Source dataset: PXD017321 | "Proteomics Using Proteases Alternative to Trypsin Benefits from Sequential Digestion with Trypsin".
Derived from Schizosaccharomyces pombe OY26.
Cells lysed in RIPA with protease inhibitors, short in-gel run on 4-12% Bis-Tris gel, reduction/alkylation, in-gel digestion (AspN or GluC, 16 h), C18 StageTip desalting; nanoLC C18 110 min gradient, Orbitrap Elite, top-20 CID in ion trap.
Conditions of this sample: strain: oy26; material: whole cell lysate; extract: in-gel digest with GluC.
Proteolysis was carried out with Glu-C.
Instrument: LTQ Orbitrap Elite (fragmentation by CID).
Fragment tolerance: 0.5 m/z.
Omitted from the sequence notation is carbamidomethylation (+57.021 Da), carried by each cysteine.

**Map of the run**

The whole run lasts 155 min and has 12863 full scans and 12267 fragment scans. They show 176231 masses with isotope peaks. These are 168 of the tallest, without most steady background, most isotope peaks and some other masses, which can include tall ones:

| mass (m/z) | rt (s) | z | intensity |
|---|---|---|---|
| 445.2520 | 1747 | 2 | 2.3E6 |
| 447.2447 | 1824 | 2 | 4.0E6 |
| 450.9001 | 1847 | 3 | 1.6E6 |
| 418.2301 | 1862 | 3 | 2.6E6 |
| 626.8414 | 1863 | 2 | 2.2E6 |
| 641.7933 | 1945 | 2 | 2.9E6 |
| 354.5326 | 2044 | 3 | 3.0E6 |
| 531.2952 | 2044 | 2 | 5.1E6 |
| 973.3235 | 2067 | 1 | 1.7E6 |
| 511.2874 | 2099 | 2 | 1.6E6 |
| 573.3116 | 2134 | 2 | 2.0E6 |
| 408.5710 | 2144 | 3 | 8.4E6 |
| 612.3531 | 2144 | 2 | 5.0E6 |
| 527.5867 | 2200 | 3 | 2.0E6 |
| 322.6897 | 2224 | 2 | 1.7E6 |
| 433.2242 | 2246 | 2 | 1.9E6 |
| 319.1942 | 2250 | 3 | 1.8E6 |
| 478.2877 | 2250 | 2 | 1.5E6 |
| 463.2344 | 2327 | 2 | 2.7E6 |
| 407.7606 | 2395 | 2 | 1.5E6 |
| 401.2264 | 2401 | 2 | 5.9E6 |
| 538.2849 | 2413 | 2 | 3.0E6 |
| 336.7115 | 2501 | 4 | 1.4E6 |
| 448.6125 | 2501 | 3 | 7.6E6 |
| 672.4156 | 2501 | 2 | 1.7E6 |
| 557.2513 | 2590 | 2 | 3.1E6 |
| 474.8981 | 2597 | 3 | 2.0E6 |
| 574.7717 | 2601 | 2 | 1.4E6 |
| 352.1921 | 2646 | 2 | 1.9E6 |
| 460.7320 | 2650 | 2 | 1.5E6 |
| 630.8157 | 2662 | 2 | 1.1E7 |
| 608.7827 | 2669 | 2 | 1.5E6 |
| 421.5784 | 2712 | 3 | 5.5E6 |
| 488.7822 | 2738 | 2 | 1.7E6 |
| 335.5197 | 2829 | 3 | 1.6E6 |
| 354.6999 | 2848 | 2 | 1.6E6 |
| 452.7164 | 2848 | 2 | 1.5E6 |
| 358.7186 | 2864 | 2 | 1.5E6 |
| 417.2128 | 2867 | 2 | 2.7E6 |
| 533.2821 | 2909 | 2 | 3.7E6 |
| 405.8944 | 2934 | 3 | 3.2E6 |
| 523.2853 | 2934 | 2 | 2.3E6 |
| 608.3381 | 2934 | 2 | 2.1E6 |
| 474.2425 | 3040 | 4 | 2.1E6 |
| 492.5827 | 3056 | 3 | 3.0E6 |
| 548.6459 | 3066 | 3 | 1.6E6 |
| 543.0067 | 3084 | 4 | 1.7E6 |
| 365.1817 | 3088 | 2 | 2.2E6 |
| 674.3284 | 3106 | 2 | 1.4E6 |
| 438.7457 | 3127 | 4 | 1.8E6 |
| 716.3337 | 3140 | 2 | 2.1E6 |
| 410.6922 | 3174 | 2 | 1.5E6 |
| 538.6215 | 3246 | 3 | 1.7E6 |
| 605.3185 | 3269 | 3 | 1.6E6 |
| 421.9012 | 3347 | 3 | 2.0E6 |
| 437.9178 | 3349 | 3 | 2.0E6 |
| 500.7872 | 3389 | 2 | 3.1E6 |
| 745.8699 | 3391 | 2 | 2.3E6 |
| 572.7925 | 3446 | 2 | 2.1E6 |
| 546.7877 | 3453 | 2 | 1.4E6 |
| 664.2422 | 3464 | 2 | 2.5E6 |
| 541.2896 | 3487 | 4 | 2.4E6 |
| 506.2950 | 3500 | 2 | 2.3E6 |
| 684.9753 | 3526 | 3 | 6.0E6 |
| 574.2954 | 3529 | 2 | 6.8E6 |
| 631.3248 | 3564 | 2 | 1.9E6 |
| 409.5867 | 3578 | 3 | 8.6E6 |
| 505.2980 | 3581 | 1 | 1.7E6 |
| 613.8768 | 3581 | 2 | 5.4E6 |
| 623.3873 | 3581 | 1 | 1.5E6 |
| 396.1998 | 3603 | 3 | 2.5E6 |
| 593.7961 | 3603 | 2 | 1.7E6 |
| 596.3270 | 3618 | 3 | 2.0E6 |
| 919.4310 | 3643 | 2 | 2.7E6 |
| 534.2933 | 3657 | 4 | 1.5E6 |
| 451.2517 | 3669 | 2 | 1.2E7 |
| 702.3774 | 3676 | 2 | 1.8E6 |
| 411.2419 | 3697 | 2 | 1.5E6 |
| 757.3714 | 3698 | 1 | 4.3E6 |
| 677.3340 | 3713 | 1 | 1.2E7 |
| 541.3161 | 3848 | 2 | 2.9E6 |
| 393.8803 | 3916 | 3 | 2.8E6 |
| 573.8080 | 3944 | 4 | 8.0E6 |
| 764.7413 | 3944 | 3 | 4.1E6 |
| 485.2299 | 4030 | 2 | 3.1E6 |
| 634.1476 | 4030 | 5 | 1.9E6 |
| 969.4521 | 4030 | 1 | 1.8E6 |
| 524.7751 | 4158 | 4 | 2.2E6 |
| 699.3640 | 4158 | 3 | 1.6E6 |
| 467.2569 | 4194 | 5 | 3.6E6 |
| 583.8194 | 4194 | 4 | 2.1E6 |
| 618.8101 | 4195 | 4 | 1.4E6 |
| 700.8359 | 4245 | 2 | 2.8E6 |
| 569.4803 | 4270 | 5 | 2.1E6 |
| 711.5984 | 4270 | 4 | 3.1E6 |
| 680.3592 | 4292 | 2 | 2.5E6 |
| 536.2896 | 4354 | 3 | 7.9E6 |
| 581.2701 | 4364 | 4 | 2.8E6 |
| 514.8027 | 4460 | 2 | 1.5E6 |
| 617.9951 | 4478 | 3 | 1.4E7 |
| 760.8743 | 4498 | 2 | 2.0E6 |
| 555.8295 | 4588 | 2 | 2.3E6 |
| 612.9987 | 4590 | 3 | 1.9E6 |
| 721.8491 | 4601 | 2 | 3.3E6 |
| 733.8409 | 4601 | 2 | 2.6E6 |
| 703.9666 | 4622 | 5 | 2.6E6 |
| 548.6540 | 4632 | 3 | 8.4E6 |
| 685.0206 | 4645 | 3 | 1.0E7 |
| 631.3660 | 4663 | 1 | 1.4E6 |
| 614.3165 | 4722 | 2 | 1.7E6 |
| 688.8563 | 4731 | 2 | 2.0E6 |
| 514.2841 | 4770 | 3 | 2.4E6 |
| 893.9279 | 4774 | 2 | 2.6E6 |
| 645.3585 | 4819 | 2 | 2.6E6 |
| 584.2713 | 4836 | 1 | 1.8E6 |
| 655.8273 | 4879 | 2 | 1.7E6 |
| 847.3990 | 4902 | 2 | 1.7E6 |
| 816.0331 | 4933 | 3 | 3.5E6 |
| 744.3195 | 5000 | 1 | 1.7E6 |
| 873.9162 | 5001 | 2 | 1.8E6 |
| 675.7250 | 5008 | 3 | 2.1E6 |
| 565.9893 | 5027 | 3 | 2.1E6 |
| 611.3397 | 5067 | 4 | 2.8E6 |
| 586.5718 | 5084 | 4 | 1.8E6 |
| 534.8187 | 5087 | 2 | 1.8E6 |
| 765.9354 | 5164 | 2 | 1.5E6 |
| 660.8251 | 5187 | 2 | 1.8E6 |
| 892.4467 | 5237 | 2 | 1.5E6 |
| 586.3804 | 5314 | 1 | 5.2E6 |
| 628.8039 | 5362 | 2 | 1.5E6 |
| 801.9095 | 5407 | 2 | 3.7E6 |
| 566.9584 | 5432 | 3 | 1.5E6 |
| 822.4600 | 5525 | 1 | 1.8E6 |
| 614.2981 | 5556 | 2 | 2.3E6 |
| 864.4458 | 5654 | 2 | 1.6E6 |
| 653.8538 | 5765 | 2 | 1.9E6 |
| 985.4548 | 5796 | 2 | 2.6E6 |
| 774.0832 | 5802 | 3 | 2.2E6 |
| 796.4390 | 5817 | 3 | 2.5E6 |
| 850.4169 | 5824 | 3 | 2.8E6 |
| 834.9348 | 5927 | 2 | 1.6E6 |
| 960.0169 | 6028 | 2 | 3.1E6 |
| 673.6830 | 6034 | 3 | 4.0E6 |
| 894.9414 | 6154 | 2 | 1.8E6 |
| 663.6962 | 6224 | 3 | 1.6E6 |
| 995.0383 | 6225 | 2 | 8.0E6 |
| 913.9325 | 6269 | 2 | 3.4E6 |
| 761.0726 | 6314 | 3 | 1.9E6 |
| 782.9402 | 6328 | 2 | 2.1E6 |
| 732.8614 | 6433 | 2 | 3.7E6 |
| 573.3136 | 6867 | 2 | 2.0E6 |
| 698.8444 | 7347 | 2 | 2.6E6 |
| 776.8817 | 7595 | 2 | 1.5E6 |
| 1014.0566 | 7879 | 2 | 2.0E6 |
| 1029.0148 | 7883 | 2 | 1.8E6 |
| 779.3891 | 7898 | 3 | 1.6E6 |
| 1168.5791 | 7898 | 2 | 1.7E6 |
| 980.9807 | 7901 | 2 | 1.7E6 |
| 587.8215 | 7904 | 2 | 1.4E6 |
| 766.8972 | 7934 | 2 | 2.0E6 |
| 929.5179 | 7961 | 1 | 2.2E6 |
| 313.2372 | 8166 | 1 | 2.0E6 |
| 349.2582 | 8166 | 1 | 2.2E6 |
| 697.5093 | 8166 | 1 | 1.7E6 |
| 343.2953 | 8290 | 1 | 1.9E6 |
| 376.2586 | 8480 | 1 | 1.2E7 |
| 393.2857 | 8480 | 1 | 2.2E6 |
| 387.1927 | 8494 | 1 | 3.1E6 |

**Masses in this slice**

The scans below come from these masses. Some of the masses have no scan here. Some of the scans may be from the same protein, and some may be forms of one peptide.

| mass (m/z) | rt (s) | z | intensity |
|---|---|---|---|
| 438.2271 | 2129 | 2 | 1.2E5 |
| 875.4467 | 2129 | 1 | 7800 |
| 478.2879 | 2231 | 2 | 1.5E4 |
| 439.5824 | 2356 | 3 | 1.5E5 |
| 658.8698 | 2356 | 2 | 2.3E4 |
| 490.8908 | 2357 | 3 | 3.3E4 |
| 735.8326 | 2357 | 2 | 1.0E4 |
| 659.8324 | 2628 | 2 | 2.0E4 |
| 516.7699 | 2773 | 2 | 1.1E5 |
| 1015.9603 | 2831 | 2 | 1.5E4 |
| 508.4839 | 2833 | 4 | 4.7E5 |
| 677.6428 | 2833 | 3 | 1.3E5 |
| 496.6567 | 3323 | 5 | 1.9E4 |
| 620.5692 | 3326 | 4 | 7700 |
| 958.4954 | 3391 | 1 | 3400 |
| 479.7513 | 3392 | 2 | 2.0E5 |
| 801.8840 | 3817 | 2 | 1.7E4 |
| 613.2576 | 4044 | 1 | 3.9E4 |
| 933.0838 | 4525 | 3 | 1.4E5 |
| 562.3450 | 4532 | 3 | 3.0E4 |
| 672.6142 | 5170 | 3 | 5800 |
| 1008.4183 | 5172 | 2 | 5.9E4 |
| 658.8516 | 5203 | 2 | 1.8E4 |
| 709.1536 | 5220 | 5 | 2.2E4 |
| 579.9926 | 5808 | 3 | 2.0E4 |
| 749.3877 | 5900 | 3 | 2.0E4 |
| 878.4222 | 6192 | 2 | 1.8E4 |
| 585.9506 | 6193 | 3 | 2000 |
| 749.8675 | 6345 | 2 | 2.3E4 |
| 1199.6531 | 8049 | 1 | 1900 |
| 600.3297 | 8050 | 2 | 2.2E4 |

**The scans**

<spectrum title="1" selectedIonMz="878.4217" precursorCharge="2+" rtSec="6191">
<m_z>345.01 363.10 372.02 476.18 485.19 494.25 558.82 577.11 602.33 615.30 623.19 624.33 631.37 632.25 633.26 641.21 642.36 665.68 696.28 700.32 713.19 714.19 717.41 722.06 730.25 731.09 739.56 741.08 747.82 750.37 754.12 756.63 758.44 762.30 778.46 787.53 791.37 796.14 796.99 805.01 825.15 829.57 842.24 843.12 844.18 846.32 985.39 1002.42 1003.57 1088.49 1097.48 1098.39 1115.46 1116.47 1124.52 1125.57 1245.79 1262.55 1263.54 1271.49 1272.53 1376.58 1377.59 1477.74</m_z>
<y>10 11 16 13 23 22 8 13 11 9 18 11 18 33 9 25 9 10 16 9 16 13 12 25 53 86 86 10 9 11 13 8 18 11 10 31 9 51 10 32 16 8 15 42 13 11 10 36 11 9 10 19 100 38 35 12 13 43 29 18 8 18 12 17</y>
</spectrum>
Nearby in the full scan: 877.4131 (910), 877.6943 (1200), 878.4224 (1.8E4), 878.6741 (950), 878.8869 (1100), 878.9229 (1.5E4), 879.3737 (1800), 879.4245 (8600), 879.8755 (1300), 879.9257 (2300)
What each peak is: y4 (494.25) | y5 (641.21) | y9 (1124.52) | y10 (1271.49) | y12++ (756.63) | b3 (372.02) | b4 (485.19) | b5 (632.25) | b8 (1002.42) | b9 (1115.46) | b10 (1262.55) | b11 (1376.58) | b12 (1477.74) | b12++ (739.56) | b13++ (805.01) | y3-NH3 (363.10) | y4-H2O (476.18) | y5-H2O (623.19) | b5-NH3 (615.30) | b8-NH3 (985.39) | b9-H2O (1097.48) | b5 iso1 (633.26) | y5 iso1 (642.36) | b8 iso1 (1003.57) | b9 iso1 (1116.47) | y9 iso1 (1125.57) | b10 iso1 (1263.54) | y10 iso1 (1272.53) | b11 iso1 (1377.59)
Best match: DQQLFKNQIFNTME, probability 99%
From: Uncharacterized protein C4.03c (SPBC4.03c, Q9USS7)

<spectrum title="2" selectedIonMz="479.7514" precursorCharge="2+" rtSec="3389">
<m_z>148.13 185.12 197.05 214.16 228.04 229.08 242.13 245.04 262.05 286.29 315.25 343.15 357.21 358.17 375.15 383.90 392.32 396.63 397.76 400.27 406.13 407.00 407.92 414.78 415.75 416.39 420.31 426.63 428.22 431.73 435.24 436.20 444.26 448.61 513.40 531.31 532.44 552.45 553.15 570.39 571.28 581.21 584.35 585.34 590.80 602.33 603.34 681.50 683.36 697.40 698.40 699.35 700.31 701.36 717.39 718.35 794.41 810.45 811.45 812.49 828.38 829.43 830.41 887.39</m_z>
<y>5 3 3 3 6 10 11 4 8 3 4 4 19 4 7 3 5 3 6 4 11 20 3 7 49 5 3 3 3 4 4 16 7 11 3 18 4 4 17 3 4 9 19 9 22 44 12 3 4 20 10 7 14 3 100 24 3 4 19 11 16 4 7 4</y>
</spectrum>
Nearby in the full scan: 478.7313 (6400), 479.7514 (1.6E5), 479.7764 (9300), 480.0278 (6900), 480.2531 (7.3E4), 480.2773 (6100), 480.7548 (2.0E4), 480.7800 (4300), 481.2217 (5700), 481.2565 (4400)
What each peak is: y1 (148.13) | y2 (262.05) | y3 (375.15) | y4 (531.31) | y5 (602.33) | y6 (717.39) | y7 (830.41) | y7++ (415.75) | y8 (887.39) | y8++ (444.26) | b3 (242.13) | b4 (357.21) | b5 (428.22) | b6 (584.35) | b7 (697.40) | b8 (811.45) | y2-NH3 (245.04) | y6-NH3 (700.31) | b8-NH3 (794.41) | a3 (214.16) | a5 (400.27) | y4 iso1 (532.44) | y5 iso1 (603.34) | b7 iso1 (698.40) | y6-NH3 iso1 (701.36) | y6 iso1 (718.35) | b8 iso1 (812.49)
Best match: AGIDARLNE, probability 99%
From: Methionine aminopeptidase 2 (fma2, O60085)

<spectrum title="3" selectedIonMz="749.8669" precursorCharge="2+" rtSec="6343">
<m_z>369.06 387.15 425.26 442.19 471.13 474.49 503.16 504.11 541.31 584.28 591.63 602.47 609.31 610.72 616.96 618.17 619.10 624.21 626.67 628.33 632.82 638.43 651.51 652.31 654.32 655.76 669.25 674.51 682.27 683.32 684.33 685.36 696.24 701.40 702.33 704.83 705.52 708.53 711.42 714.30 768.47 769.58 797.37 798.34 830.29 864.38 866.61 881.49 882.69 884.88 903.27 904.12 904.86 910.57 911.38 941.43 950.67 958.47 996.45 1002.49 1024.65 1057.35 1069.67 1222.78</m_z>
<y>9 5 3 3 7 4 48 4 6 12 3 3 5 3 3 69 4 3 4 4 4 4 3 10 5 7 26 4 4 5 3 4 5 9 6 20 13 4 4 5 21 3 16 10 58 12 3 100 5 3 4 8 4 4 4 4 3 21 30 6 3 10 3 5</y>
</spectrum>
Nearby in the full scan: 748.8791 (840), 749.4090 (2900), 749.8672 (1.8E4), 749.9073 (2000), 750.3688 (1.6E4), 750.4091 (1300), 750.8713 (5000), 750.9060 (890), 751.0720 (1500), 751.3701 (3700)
What each peak is: y4 (503.16) | y5 (618.17) | y7 (830.29) | y8 (958.47) | y9 (1057.35) | b4 (442.19) | b5 (541.31) | b6 (669.25) | b7 (768.47) | b8 (881.49) | b9 (996.45) | b11 (1222.78) | y8-NH3 (941.43) | b4-NH3 (425.26) | b6-NH3 (652.31) | b8-NH3 (864.38) | y4 iso1 (504.11) | y5 iso1 (619.10) | b7 iso1 (769.58)
Best match: VENVVQVLDPEEE, probability 99%
From: NifU-like protein C1709.19c (SPBC1709.19c, Q9UUB8)

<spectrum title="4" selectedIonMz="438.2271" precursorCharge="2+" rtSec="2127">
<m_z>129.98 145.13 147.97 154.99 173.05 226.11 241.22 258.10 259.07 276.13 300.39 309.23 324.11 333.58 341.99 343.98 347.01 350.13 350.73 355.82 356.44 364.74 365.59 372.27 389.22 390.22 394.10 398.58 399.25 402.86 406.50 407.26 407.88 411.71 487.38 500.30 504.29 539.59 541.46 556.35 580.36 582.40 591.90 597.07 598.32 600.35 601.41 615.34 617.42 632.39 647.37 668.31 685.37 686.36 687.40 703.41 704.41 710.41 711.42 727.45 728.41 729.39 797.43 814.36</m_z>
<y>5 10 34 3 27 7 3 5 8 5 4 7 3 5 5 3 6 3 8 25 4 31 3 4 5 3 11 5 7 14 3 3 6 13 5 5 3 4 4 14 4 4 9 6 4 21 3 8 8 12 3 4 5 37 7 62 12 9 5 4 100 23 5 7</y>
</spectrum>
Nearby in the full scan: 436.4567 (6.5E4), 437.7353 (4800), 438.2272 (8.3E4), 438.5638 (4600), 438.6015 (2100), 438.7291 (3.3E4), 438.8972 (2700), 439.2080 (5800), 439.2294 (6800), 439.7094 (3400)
What each peak is: y1 (147.97) | y2 (276.13) | y3 (389.22) | y4 (504.29) | y5 (632.39) | y6 (703.41) | y7++ (402.86) | b2 (173.05) | b4 (372.27) | b6 (600.35) | b7 (728.41) | b7++ (364.74) | y2-H2O (258.10) | y2-NH3 (259.07) | y5-NH3 (615.34) | y6-H2O (685.37) | y6-NH3 (686.36) | b3-H2O (226.11) | b6-H2O (582.40) | b7-H2O (710.41) | a2 (145.13) | b6 iso1 (601.41) | y6-NH3 iso1 (687.40) | y6 iso1 (704.41) | b7 iso1 (729.39)
Best match: ATAKDLQE, probability 99%
From: Methionine aminopeptidase 2 (fma2, O60085)

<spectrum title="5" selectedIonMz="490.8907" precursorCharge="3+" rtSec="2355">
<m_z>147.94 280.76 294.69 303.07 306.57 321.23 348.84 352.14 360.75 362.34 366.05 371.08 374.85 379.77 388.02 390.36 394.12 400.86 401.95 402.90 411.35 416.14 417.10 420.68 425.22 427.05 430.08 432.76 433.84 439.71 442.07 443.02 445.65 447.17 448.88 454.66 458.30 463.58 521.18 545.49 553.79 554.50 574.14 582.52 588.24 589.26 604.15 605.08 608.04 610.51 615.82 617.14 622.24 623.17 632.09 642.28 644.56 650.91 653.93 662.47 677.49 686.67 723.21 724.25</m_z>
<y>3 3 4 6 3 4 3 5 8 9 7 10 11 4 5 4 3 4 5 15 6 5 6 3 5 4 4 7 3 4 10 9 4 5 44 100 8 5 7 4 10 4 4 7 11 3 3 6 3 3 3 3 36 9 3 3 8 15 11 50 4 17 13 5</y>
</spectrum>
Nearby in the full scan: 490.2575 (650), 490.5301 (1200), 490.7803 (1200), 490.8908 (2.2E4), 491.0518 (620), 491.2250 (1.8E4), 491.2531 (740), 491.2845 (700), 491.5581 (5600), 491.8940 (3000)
What each peak is: y1 (147.94) | y4 (521.18) | y5 (622.24) | y6 (723.21) | y6++ (362.34) | y10++ (650.91) | y11++ (686.67) | b5 (588.24) | b6++ (374.85) | b9++ (553.79) | b11++ (662.47) | y7++ or b11+++ (442.07) | b5 iso1 (589.26) | y5 iso1 (623.17) | y6 iso1 (724.25)
Best match: VARFNCTTRGCE, probability 99%
From: Uba3-binding protein but2 (but2, P87167)

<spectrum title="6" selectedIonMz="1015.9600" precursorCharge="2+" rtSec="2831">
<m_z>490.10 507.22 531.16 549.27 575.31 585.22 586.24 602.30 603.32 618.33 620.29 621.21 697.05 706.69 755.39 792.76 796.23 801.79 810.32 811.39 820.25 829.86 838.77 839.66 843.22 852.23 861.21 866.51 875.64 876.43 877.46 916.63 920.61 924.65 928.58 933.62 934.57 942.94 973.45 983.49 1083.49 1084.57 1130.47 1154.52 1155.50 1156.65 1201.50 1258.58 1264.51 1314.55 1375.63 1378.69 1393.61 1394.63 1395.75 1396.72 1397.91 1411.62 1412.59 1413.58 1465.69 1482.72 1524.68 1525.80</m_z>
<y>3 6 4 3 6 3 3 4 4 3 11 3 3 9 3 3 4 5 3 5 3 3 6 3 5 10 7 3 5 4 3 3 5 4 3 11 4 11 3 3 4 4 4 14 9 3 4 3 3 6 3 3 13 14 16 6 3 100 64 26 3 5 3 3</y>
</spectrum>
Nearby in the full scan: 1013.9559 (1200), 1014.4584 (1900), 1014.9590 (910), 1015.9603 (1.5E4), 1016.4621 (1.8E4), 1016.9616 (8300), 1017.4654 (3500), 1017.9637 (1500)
What each peak is: y4 (549.27) | y10 (1154.52) | y11 (1314.55) | y12 (1411.62) | y12++ (706.69) | y13 (1524.68) | b4 (507.22) | b5 (620.29) | b9 (1130.47) | b10 (1201.50) | b11 (1258.58) | b12 (1395.75) | b13 (1482.72) | y4-H2O (531.16) | y5-H2O (618.33) | y6-H2O (755.39) | y12-H2O (1393.61) | y12-NH3 (1394.63) | b4-NH3 (490.10) | b5-H2O (602.30) | b5-NH3 (603.32) | b12-NH3 (1378.69) | b13-NH3 (1465.69) | b16-H2O++ (933.62) | b5 iso1 (621.21) | y10 iso1 (1155.50) | b12 iso1 (1396.72) | y12 iso1 (1412.59) | y13 iso1 (1525.80)
Best match: YTQNIPCPRAGHSHTYE, probability 99%
From: Uba3-binding protein but2 (but2, P87167)

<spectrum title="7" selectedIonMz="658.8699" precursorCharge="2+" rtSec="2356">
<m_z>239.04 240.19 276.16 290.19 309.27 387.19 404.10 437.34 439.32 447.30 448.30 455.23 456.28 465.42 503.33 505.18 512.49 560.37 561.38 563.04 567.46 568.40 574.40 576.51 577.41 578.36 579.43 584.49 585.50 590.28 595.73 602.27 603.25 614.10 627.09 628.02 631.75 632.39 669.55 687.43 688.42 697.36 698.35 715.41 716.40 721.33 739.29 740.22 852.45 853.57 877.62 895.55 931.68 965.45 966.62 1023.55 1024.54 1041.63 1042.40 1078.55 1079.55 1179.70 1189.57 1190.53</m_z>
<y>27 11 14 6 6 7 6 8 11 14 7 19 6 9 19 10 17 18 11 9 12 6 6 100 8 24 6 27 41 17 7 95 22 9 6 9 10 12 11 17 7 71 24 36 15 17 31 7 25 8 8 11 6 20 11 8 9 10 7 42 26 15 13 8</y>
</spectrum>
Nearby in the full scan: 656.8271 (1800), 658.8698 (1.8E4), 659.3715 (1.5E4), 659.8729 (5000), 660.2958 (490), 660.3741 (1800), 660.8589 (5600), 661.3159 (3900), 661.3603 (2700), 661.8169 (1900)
What each peak is: y2 (276.16) | y3 (404.10) | y4 (505.18) | y5 (602.27) | y6 (739.29) | y7 (852.45) | y8 (965.45) | y9 (1078.55) | y10 (1179.70) | y10++ (590.28) | b2 (239.04) | b5 (578.36) | b6 (715.41) | b9 (1041.63) | b10++ (585.50) | y3-NH3 (387.19) | y6-H2O (721.33) | b4-H2O (447.30) | b5-H2O (560.37) | b6-H2O (697.36) | b8-H2O (895.55) | b9-H2O (1023.55) | b9-NH3 (1024.54) | a4 (437.34) | a6 (687.43) | b5 iso1 (579.43) | y5 iso1 (603.25) | b6-H2O iso1 (698.35) | b6 iso1 (716.40) | y6 iso1 (740.22) | y7 iso1 (853.57) | y8 iso1 (966.62) | y9 iso1 (1079.55)
Best match: HTIILHPTQKE, probability 99%
From: Methionine aminopeptidase 2 (fma2, O60085)

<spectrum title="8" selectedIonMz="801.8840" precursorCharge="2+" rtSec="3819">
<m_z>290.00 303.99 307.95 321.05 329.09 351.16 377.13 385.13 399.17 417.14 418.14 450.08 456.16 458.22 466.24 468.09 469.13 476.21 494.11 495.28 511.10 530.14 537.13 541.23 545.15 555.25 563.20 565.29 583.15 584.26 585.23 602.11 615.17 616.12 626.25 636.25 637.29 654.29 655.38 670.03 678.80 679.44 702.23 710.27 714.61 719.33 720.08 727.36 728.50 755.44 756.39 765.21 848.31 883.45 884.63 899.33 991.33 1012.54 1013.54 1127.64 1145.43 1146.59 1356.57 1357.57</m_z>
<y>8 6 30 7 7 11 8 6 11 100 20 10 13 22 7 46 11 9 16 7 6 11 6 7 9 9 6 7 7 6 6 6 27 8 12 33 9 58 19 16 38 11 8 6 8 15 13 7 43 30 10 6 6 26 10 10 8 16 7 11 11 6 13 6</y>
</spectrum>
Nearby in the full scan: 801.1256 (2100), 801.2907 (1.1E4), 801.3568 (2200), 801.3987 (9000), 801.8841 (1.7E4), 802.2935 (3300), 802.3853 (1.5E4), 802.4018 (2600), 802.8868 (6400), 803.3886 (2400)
What each peak is: y5 (476.21) | y7 (720.08) | y8 (848.31) | y11 (1145.43) | b4 (458.22) | b5 (555.25) | b7 (755.44) | b8 (883.45) | b9 (1012.54) | b10 (1127.64) | b13 (1356.57) | b13++ (678.80) | b14++ (728.50) | y7-H2O (702.23) | b5-H2O (537.13) | a7 (727.36) | b7 iso1 (756.39) | b8 iso1 (884.63) | b9 iso1 (1013.54) | y11 iso1 (1146.59) | b13 iso1 (1357.57)
Best match: TSIRPSIQEDGGDVE, probability 99%
From: NifU-like protein C1709.19c (SPBC1709.19c, Q9UUB8)

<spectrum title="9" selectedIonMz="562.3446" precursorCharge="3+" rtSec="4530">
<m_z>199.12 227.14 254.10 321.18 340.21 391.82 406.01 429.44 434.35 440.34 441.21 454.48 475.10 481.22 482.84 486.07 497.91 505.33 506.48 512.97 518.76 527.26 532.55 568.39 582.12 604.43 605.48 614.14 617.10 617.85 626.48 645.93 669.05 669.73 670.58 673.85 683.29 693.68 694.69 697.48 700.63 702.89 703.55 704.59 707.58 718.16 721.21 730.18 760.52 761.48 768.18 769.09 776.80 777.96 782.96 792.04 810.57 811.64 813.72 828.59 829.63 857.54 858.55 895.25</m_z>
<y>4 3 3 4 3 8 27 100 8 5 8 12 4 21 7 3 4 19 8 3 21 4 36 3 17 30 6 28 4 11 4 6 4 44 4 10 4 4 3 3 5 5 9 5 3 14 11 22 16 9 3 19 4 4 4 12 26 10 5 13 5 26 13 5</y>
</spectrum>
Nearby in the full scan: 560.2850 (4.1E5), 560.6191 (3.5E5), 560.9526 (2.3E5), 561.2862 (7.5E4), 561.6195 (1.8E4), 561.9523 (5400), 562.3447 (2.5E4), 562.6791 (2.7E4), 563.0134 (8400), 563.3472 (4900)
What each peak is: no assignments
Best match: unassigned

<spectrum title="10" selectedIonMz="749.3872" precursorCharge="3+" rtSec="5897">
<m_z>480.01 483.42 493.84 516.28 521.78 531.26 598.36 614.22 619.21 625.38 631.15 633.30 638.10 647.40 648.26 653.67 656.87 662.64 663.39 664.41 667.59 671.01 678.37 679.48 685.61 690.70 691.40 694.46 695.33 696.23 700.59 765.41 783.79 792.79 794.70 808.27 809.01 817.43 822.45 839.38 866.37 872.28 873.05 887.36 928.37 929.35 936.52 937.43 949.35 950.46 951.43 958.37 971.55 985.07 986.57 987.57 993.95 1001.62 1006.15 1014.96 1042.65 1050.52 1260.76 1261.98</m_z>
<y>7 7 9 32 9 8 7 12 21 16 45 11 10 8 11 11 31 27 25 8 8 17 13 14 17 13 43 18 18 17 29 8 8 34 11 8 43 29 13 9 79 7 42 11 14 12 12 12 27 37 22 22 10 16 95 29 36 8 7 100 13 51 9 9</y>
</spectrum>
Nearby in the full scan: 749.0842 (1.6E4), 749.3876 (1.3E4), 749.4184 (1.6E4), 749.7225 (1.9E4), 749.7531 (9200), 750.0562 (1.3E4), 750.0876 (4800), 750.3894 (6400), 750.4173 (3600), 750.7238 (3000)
What each peak is: y5 (516.28) | y12 (1260.76) | y12++ (631.15) | b5 (531.26) | b9 (986.57) | b9++ (493.84) | b15++ (792.79) | b16++ (866.37) | b18++ (958.37) | b19++ (1014.96) | b20++ (1050.52) | b8 or y17++ (887.36) | y9 or b18-H2O++ (949.35) | b9 iso1 (987.57)
Best match: MNIDGRSLVPVDKSAFPSIAE, probability 90%
From: Enoyl-[acyl-carrier-protein] reductase, mitochondrial (etr1, Q10488)

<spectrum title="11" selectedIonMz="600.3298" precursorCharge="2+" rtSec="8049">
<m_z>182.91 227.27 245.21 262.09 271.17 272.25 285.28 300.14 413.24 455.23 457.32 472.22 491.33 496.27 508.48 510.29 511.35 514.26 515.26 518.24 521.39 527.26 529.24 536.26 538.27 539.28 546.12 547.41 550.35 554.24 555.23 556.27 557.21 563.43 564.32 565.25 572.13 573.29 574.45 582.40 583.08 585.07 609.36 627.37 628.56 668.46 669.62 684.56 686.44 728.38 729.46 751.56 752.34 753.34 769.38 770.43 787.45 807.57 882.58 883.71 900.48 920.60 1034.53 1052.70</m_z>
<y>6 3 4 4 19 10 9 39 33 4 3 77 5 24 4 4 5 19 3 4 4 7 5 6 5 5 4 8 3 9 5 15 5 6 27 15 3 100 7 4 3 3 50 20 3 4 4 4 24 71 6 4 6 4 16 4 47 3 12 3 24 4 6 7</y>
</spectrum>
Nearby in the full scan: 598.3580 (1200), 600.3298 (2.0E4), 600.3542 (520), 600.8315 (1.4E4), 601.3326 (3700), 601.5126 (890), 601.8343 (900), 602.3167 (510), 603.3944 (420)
What each peak is: y2 (262.09) | y4 (472.22) | y5 (573.29) | y6 (686.44) | y7 (787.45) | y8 (900.48) | b3 (300.14) | b4 (413.24) | b5 (514.26) | b6 (627.37) | b7 (728.38) | y4-NH3 (455.23) | y5-NH3 (556.27) | y6-H2O (668.46) | y7-H2O (769.38) | y8-H2O (882.58) | b5-H2O (496.27) | b6-H2O (609.36) | b9-H2O (920.60) | b10-H2O (1034.53) | b5 iso1 (515.26) | y5-NH3 iso1 (557.21) | y5 iso1 (574.45) | b6 iso1 (628.56) | b7 iso1 (729.46) | y8-H2O iso1 (883.71)
Best match: (ac)-SAVITLTPLNE, probability 99%
From: Uncharacterized protein C3H7.13 (SPBC3H7.13, O74388)

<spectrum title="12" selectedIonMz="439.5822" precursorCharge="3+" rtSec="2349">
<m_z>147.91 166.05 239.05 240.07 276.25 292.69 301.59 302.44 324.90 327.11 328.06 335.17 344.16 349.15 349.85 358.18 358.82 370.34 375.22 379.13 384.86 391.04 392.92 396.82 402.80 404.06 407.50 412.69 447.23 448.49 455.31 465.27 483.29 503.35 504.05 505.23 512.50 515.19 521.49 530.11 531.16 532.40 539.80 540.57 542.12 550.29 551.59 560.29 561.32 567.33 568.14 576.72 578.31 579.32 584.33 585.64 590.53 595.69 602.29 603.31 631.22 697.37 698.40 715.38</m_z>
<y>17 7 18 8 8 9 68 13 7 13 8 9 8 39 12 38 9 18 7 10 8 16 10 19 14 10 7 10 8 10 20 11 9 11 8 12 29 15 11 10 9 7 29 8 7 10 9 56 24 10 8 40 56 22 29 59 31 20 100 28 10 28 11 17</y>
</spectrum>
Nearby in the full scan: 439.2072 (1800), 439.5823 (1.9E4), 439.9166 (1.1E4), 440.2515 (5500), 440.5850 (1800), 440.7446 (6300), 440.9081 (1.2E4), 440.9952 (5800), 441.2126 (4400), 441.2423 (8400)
Same neutral mass as scan 7, at another charge and at about the same time. The peaks in common include scan 7's b2, b5, b6, b10++, y2, y4, y5 and y10++.
What each peak is: y1 (147.91) | y2 (276.25) | y4 (505.23) | y5 (602.29) | y5++ (301.59) | y6++ (370.34) | y8++ (483.29) | y9++ (539.80) | y10++ (590.53) | b2 (239.05) | b4 (465.27) | b5 (578.31) | b6 (715.38) | b6++ (358.18) | b9++ (521.49) | b10++ (585.64) | b4-H2O (447.23) | b5-H2O (560.29) | b6-H2O (697.37) | b6-H2O++ (349.15) | b5-H2O iso1 (561.32) | b5 iso1 (579.32) | y5 iso1 (603.31) | b6-H2O iso1 (698.40)
Best match: HTIILHPTQKE, probability 99%
From: Methionine aminopeptidase 2 (fma2, O60085)

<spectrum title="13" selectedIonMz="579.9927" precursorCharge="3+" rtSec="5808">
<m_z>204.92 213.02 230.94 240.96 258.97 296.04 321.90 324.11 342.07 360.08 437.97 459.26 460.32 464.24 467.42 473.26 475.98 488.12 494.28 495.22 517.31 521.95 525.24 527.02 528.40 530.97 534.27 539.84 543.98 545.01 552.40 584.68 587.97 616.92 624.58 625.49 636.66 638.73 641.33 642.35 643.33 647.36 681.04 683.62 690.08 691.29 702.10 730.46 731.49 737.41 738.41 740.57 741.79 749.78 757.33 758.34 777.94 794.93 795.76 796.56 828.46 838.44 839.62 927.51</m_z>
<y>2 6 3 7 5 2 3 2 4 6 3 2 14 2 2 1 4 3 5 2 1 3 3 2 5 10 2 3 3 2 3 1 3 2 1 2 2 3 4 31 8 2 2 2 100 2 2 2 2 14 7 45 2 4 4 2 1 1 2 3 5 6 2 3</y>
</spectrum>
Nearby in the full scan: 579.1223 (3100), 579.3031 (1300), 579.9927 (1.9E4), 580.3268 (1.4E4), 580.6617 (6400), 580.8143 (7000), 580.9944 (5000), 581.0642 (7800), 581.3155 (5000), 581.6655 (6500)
What each peak is: no assignments
Best match: not identified

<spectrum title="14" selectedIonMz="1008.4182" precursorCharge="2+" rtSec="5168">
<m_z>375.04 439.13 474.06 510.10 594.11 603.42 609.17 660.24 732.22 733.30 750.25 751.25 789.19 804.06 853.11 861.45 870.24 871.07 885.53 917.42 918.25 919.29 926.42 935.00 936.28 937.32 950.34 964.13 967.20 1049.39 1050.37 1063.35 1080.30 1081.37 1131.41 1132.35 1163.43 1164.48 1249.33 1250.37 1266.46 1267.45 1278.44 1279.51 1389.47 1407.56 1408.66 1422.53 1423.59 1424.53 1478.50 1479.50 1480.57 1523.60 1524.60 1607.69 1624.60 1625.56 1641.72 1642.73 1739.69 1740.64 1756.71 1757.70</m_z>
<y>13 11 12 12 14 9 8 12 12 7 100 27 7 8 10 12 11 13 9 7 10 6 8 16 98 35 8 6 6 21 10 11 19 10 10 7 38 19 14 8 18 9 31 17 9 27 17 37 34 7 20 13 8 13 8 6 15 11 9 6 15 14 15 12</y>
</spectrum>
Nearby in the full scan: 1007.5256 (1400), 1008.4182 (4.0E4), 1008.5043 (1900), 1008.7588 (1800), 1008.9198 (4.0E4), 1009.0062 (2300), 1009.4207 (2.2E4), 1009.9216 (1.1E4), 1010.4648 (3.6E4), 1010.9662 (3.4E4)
What each peak is: y5 (594.11) | y6 (750.25) | y7 (936.28) | y8 (1049.39) | y9 (1163.43) | y10 (1278.44) | y11 (1407.56) | y12 (1478.50) | y13 (1641.72) | y14 (1756.71) | b3 (375.04) | b5 (609.17) | b7 (853.11) | b8 (967.20) | b9 (1080.30) | b10 (1266.46) | b11 (1422.53) | b12 (1523.60) | b13 (1624.60) | b14 (1739.69) | b15++ (935.00) | y6-H2O (732.22) | y7-H2O (918.25) | y11-H2O (1389.47) | b9-NH3 (1063.35) | b10-NH3 (1249.33) | b13-NH3 (1607.69) | a4 (510.10) | y6 iso1 (751.25) | y7 iso1 (937.32) | y8 iso1 (1050.37) | b9 iso1 (1081.37) | y9 iso1 (1164.48) | b10-NH3 iso1 (1250.37) | b10 iso1 (1267.45) | y10 iso1 (1279.51) | y11 iso1 (1408.66) | b11 iso1 (1423.59) | y12 iso1 (1479.50) | b12 iso1 (1524.60) | b13 iso1 (1625.56) | y13 iso1 (1642.73) | b14 iso1 (1740.64) | y14 iso1 (1757.70)
Best match: VCDYAEDNLWRTTDEE, probability 99%
From: Methionine aminopeptidase 2 (fma2, O60085)

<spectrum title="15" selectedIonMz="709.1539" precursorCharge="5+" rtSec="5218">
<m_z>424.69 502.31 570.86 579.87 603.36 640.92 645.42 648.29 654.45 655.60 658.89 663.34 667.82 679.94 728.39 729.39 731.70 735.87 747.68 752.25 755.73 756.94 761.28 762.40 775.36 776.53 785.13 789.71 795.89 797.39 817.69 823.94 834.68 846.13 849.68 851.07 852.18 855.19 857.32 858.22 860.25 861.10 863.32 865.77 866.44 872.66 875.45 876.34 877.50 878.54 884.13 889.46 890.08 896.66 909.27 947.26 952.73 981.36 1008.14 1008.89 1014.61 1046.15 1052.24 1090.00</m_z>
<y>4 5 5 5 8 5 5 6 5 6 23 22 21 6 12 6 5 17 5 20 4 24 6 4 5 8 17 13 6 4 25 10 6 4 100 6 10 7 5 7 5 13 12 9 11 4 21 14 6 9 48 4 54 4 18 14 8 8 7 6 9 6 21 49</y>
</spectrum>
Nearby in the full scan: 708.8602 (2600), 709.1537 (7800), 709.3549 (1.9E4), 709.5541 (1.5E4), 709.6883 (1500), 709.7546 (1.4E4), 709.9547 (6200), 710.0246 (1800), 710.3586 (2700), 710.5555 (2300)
What each peak is: y4 (502.31) | y5 (603.36) | y23+++ (823.94) | y25+++ (890.08) | b8 (728.39) | b9 (875.45) | b14++ (658.89) | b32+++ (1090.00) | y9 or b19-H2O++ (947.26) | b8 iso1 (729.39)
Best match: DGLKSGIGFPTGVSLNHCAAHYTPNAGDTTILKE, probability 90%
From: Methionine aminopeptidase 2 (fma2, O60085)

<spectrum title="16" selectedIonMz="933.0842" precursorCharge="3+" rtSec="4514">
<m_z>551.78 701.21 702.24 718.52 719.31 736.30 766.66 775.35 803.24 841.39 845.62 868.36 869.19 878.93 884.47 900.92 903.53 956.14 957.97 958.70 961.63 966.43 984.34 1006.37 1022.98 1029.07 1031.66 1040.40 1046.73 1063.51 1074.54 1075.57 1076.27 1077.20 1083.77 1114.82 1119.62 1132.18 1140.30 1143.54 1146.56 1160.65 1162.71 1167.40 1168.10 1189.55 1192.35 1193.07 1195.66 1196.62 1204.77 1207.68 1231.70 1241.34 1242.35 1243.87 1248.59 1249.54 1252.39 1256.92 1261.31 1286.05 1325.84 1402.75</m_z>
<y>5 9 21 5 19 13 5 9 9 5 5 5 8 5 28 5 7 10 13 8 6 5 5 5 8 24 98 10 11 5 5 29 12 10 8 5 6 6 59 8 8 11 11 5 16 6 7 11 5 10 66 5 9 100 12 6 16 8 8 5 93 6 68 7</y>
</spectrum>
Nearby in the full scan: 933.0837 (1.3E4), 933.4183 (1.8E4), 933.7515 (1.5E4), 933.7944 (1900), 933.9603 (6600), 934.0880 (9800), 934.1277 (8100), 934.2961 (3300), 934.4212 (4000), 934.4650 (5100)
What each peak is: no assignments
Best match: no reliable match

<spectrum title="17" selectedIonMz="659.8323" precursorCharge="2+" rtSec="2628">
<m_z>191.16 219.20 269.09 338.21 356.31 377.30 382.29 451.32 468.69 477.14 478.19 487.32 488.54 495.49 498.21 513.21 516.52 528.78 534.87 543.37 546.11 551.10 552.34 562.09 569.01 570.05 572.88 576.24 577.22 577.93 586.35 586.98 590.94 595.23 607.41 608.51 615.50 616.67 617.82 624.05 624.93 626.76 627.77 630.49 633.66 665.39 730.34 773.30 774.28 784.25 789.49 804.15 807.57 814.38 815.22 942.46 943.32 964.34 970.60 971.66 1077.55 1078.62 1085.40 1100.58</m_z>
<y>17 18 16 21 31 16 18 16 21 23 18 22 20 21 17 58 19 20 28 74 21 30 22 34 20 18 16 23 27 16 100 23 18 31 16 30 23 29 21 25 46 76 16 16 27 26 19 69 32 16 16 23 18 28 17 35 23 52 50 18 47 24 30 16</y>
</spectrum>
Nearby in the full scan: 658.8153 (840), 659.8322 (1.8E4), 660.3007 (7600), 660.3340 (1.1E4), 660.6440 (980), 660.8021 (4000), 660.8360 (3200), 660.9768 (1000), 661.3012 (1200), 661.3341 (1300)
What each peak is: no assignments
Best match: unassigned

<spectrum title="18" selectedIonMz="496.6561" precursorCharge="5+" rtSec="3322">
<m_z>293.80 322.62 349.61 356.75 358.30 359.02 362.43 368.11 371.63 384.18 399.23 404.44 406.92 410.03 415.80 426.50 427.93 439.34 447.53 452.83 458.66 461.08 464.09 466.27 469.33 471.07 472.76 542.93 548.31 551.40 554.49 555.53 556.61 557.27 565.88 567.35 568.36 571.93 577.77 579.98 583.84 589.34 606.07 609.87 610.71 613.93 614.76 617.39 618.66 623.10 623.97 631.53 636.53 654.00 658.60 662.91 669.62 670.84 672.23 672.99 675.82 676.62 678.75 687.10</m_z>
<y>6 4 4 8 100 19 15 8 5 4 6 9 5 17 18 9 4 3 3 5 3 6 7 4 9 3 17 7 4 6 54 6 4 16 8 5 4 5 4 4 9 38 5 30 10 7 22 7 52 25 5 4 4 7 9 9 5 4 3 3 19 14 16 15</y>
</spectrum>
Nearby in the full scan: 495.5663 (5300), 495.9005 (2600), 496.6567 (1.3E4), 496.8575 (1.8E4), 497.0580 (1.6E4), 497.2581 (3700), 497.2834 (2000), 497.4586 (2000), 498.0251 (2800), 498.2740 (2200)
What each peak is: y6++ (358.30) | y8++ (472.76) | y9++ (554.49) | y10++ (618.66) | y11++ (675.82) | b4 (469.33) | b10++ (623.10) | b11++ (687.10) | b14+++ (589.34) | y7++ or b10+++ (415.80)
Best match: KRALDRQNFDQYNDLRRAAE, probability 90%
From: Methionine aminopeptidase 2 (fma2, O60085)

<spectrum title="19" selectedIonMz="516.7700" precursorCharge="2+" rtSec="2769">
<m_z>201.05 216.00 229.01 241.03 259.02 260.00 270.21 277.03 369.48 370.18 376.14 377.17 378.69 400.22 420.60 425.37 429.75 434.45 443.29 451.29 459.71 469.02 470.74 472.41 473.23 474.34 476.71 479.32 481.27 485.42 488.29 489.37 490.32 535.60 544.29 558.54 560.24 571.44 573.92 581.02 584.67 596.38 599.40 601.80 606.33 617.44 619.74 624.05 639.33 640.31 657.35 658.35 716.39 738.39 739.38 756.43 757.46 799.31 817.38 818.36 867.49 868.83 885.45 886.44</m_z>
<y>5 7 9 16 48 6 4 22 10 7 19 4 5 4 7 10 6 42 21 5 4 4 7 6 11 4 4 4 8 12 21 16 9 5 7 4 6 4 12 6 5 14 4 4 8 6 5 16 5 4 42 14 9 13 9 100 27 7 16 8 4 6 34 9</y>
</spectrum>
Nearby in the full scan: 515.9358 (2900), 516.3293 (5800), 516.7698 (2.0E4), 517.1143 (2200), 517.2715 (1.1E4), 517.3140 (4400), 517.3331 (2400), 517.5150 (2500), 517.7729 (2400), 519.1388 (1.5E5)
What each peak is: y2 (277.03) | y3 (376.14) | y5 (560.24) | y6 (716.39) | y7 (817.38) | y8++ (459.71) | b2 (216.00) | b4 (473.23) | b5 (544.29) | b6 (657.35) | b7 (756.43) | b8 (885.45) | b8++ (443.29) | b6-H2O (639.33) | b7-H2O (738.39) | b8-H2O (867.49) | y3 iso1 (377.17) | b4 iso1 (474.34) | b6 iso1 (658.35) | b7 iso1 (757.46) | y7 iso1 (818.36) | b8 iso1 (886.44)
Best match: NTTRALVEE, probability 99%
From: Methionine aminopeptidase 2 (fma2, O60085)

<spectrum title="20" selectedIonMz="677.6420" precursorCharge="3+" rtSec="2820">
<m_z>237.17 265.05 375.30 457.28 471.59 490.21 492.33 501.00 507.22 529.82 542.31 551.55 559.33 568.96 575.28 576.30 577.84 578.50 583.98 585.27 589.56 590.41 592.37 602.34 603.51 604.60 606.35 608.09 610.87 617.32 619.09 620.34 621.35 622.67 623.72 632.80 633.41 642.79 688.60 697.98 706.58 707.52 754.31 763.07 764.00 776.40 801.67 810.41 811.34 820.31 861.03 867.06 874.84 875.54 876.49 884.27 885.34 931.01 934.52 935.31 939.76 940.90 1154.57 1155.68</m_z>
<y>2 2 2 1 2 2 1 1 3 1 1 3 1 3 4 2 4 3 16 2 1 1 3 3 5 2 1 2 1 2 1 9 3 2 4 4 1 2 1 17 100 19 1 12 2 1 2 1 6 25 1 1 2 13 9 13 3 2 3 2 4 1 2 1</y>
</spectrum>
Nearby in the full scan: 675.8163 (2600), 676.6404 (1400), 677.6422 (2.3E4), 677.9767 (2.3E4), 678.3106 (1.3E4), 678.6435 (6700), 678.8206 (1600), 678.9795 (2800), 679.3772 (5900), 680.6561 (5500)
The same neutral mass as scan 6, at another charge and at about the same time. The peaks in common include that scan's b4, b5, y10 and y12++.
What each peak is: y10 (1154.57) | y10++ (577.84) | y12++ (706.58) | y13++ (763.07) | y14++ (820.31) | y15++ (884.27) | y16++ (934.52) | b4 (507.22) | b5 (620.34) | b5-H2O (602.34) | y15-H2O+++ or y15-NH3+++ (583.98) | b5 iso1 (621.35) | y10 iso1 (1155.68)
Best match: YTQNIPCPRAGHSHTYE, probability 99%
From: Uba3-binding protein but2 (but2, P87167)

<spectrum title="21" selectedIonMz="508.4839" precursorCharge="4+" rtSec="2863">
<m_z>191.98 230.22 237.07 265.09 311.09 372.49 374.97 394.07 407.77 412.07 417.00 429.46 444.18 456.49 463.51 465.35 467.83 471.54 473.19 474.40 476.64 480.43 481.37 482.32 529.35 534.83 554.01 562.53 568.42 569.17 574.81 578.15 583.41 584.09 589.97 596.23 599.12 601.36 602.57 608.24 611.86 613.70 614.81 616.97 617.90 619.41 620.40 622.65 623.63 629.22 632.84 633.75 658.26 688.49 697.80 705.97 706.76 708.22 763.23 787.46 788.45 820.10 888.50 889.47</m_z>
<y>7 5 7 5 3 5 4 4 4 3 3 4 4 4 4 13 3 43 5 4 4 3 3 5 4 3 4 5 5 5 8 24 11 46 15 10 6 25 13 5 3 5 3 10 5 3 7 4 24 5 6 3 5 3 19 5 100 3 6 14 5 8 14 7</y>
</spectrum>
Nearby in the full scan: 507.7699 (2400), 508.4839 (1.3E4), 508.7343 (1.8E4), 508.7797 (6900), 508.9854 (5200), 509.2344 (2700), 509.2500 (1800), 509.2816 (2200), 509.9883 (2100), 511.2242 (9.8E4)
The same neutral mass as scan 20, at another charge. Shared peaks include that scan's b5, y10++, y12++ and y14++.
What each peak is: y2 (311.09) | y3 (412.07) | y9++ (529.35) | y10++ (578.15) | y12++ (706.76) | y12+++ (471.54) | y14++ (820.10) | y15+++ (589.97) | y16+++ (623.63) | b2 (265.09) | b5 (620.40) | b10++ (601.36)
Best match: YTQNIPCPRAGHSHTYE, probability 99%
From: Uba3-binding protein but2 (but2, P87167)

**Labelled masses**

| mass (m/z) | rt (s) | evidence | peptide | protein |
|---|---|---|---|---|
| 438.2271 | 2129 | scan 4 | ATAKDLQE | fma2 |
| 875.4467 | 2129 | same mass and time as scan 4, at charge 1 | ATAKDLQE | fma2 |
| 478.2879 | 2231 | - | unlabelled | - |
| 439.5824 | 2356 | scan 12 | HTIILHPTQKE | fma2 |
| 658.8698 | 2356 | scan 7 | HTIILHPTQKE | fma2 |
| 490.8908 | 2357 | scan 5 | VARFNCTTRGCE | but2 |
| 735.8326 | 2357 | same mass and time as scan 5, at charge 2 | VARFNCTTRGCE | but2 |
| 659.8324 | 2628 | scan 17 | unlabelled | - |
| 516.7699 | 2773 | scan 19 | NTTRALVEE | fma2 |
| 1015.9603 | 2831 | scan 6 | YTQNIPCPRAGHSHTYE | but2 |
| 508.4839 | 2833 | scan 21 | YTQNIPCPRAGHSHTYE | but2 |
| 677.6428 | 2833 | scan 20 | YTQNIPCPRAGHSHTYE | but2 |
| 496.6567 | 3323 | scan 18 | KRALDRQNFDQYNDLRRAAE | fma2 |
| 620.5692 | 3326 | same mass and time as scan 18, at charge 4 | KRALDRQNFDQYNDLRRAAE | fma2 |
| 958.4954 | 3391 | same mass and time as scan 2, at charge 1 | AGIDARLNE | fma2 |
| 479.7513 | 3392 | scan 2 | AGIDARLNE | fma2 |
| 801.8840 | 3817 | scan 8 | TSIRPSIQEDGGDVE | SPBC1709.19c |
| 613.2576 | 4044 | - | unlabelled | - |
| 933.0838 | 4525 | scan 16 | unlabelled | - |
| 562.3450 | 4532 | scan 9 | unlabelled | - |
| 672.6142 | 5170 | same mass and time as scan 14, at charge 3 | VCDYAEDNLWRTTDEE | fma2 |
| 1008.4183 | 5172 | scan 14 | VCDYAEDNLWRTTDEE | fma2 |
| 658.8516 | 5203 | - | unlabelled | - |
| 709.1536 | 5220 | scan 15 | DGLKSGIGFPTGVSLNHCAAHYTPNAGDTTILKE | fma2 |
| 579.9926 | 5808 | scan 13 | unlabelled | - |
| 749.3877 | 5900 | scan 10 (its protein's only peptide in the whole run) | MNIDGRSLVPVDKSAFPSIAE | etr1 (rests on one peptide) |
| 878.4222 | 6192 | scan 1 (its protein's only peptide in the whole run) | DQQLFKNQIFNTME | SPBC4.03c (rests on one peptide) |
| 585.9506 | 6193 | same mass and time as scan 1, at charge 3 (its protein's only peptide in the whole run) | DQQLFKNQIFNTME | SPBC4.03c (rests on one peptide) |
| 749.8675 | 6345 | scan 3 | VENVVQVLDPEEE | SPBC1709.19c |
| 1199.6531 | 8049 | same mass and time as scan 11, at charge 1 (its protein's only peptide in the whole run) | (ac)-SAVITLTPLNE | SPBC3H7.13 (rests on one peptide) |
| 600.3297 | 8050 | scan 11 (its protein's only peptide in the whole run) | (ac)-SAVITLTPLNE | SPBC3H7.13 (rests on one peptide) |

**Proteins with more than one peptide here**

- Scans 2, 4, 7, 12, 14, 15, 18 and 19: 7 peptides of Methionine aminopeptidase 2 (fma2, O60085). These scans cover residues 9-16, 87-122, 150-192, 239-247 and 408-418 of its 426 residues.
- Scans 3 and 8: 2 peptides of NifU-like protein C1709.19c (SPBC1709.19c, Q9UUB8). These scans cover residues 167-181 and 225-237 of its 260 residues.
- Scans 5, 6, 20 and 21: 2 peptides of Uba3-binding protein but2 (but2, P87167). These scans cover residues 329-357 of its 390 residues.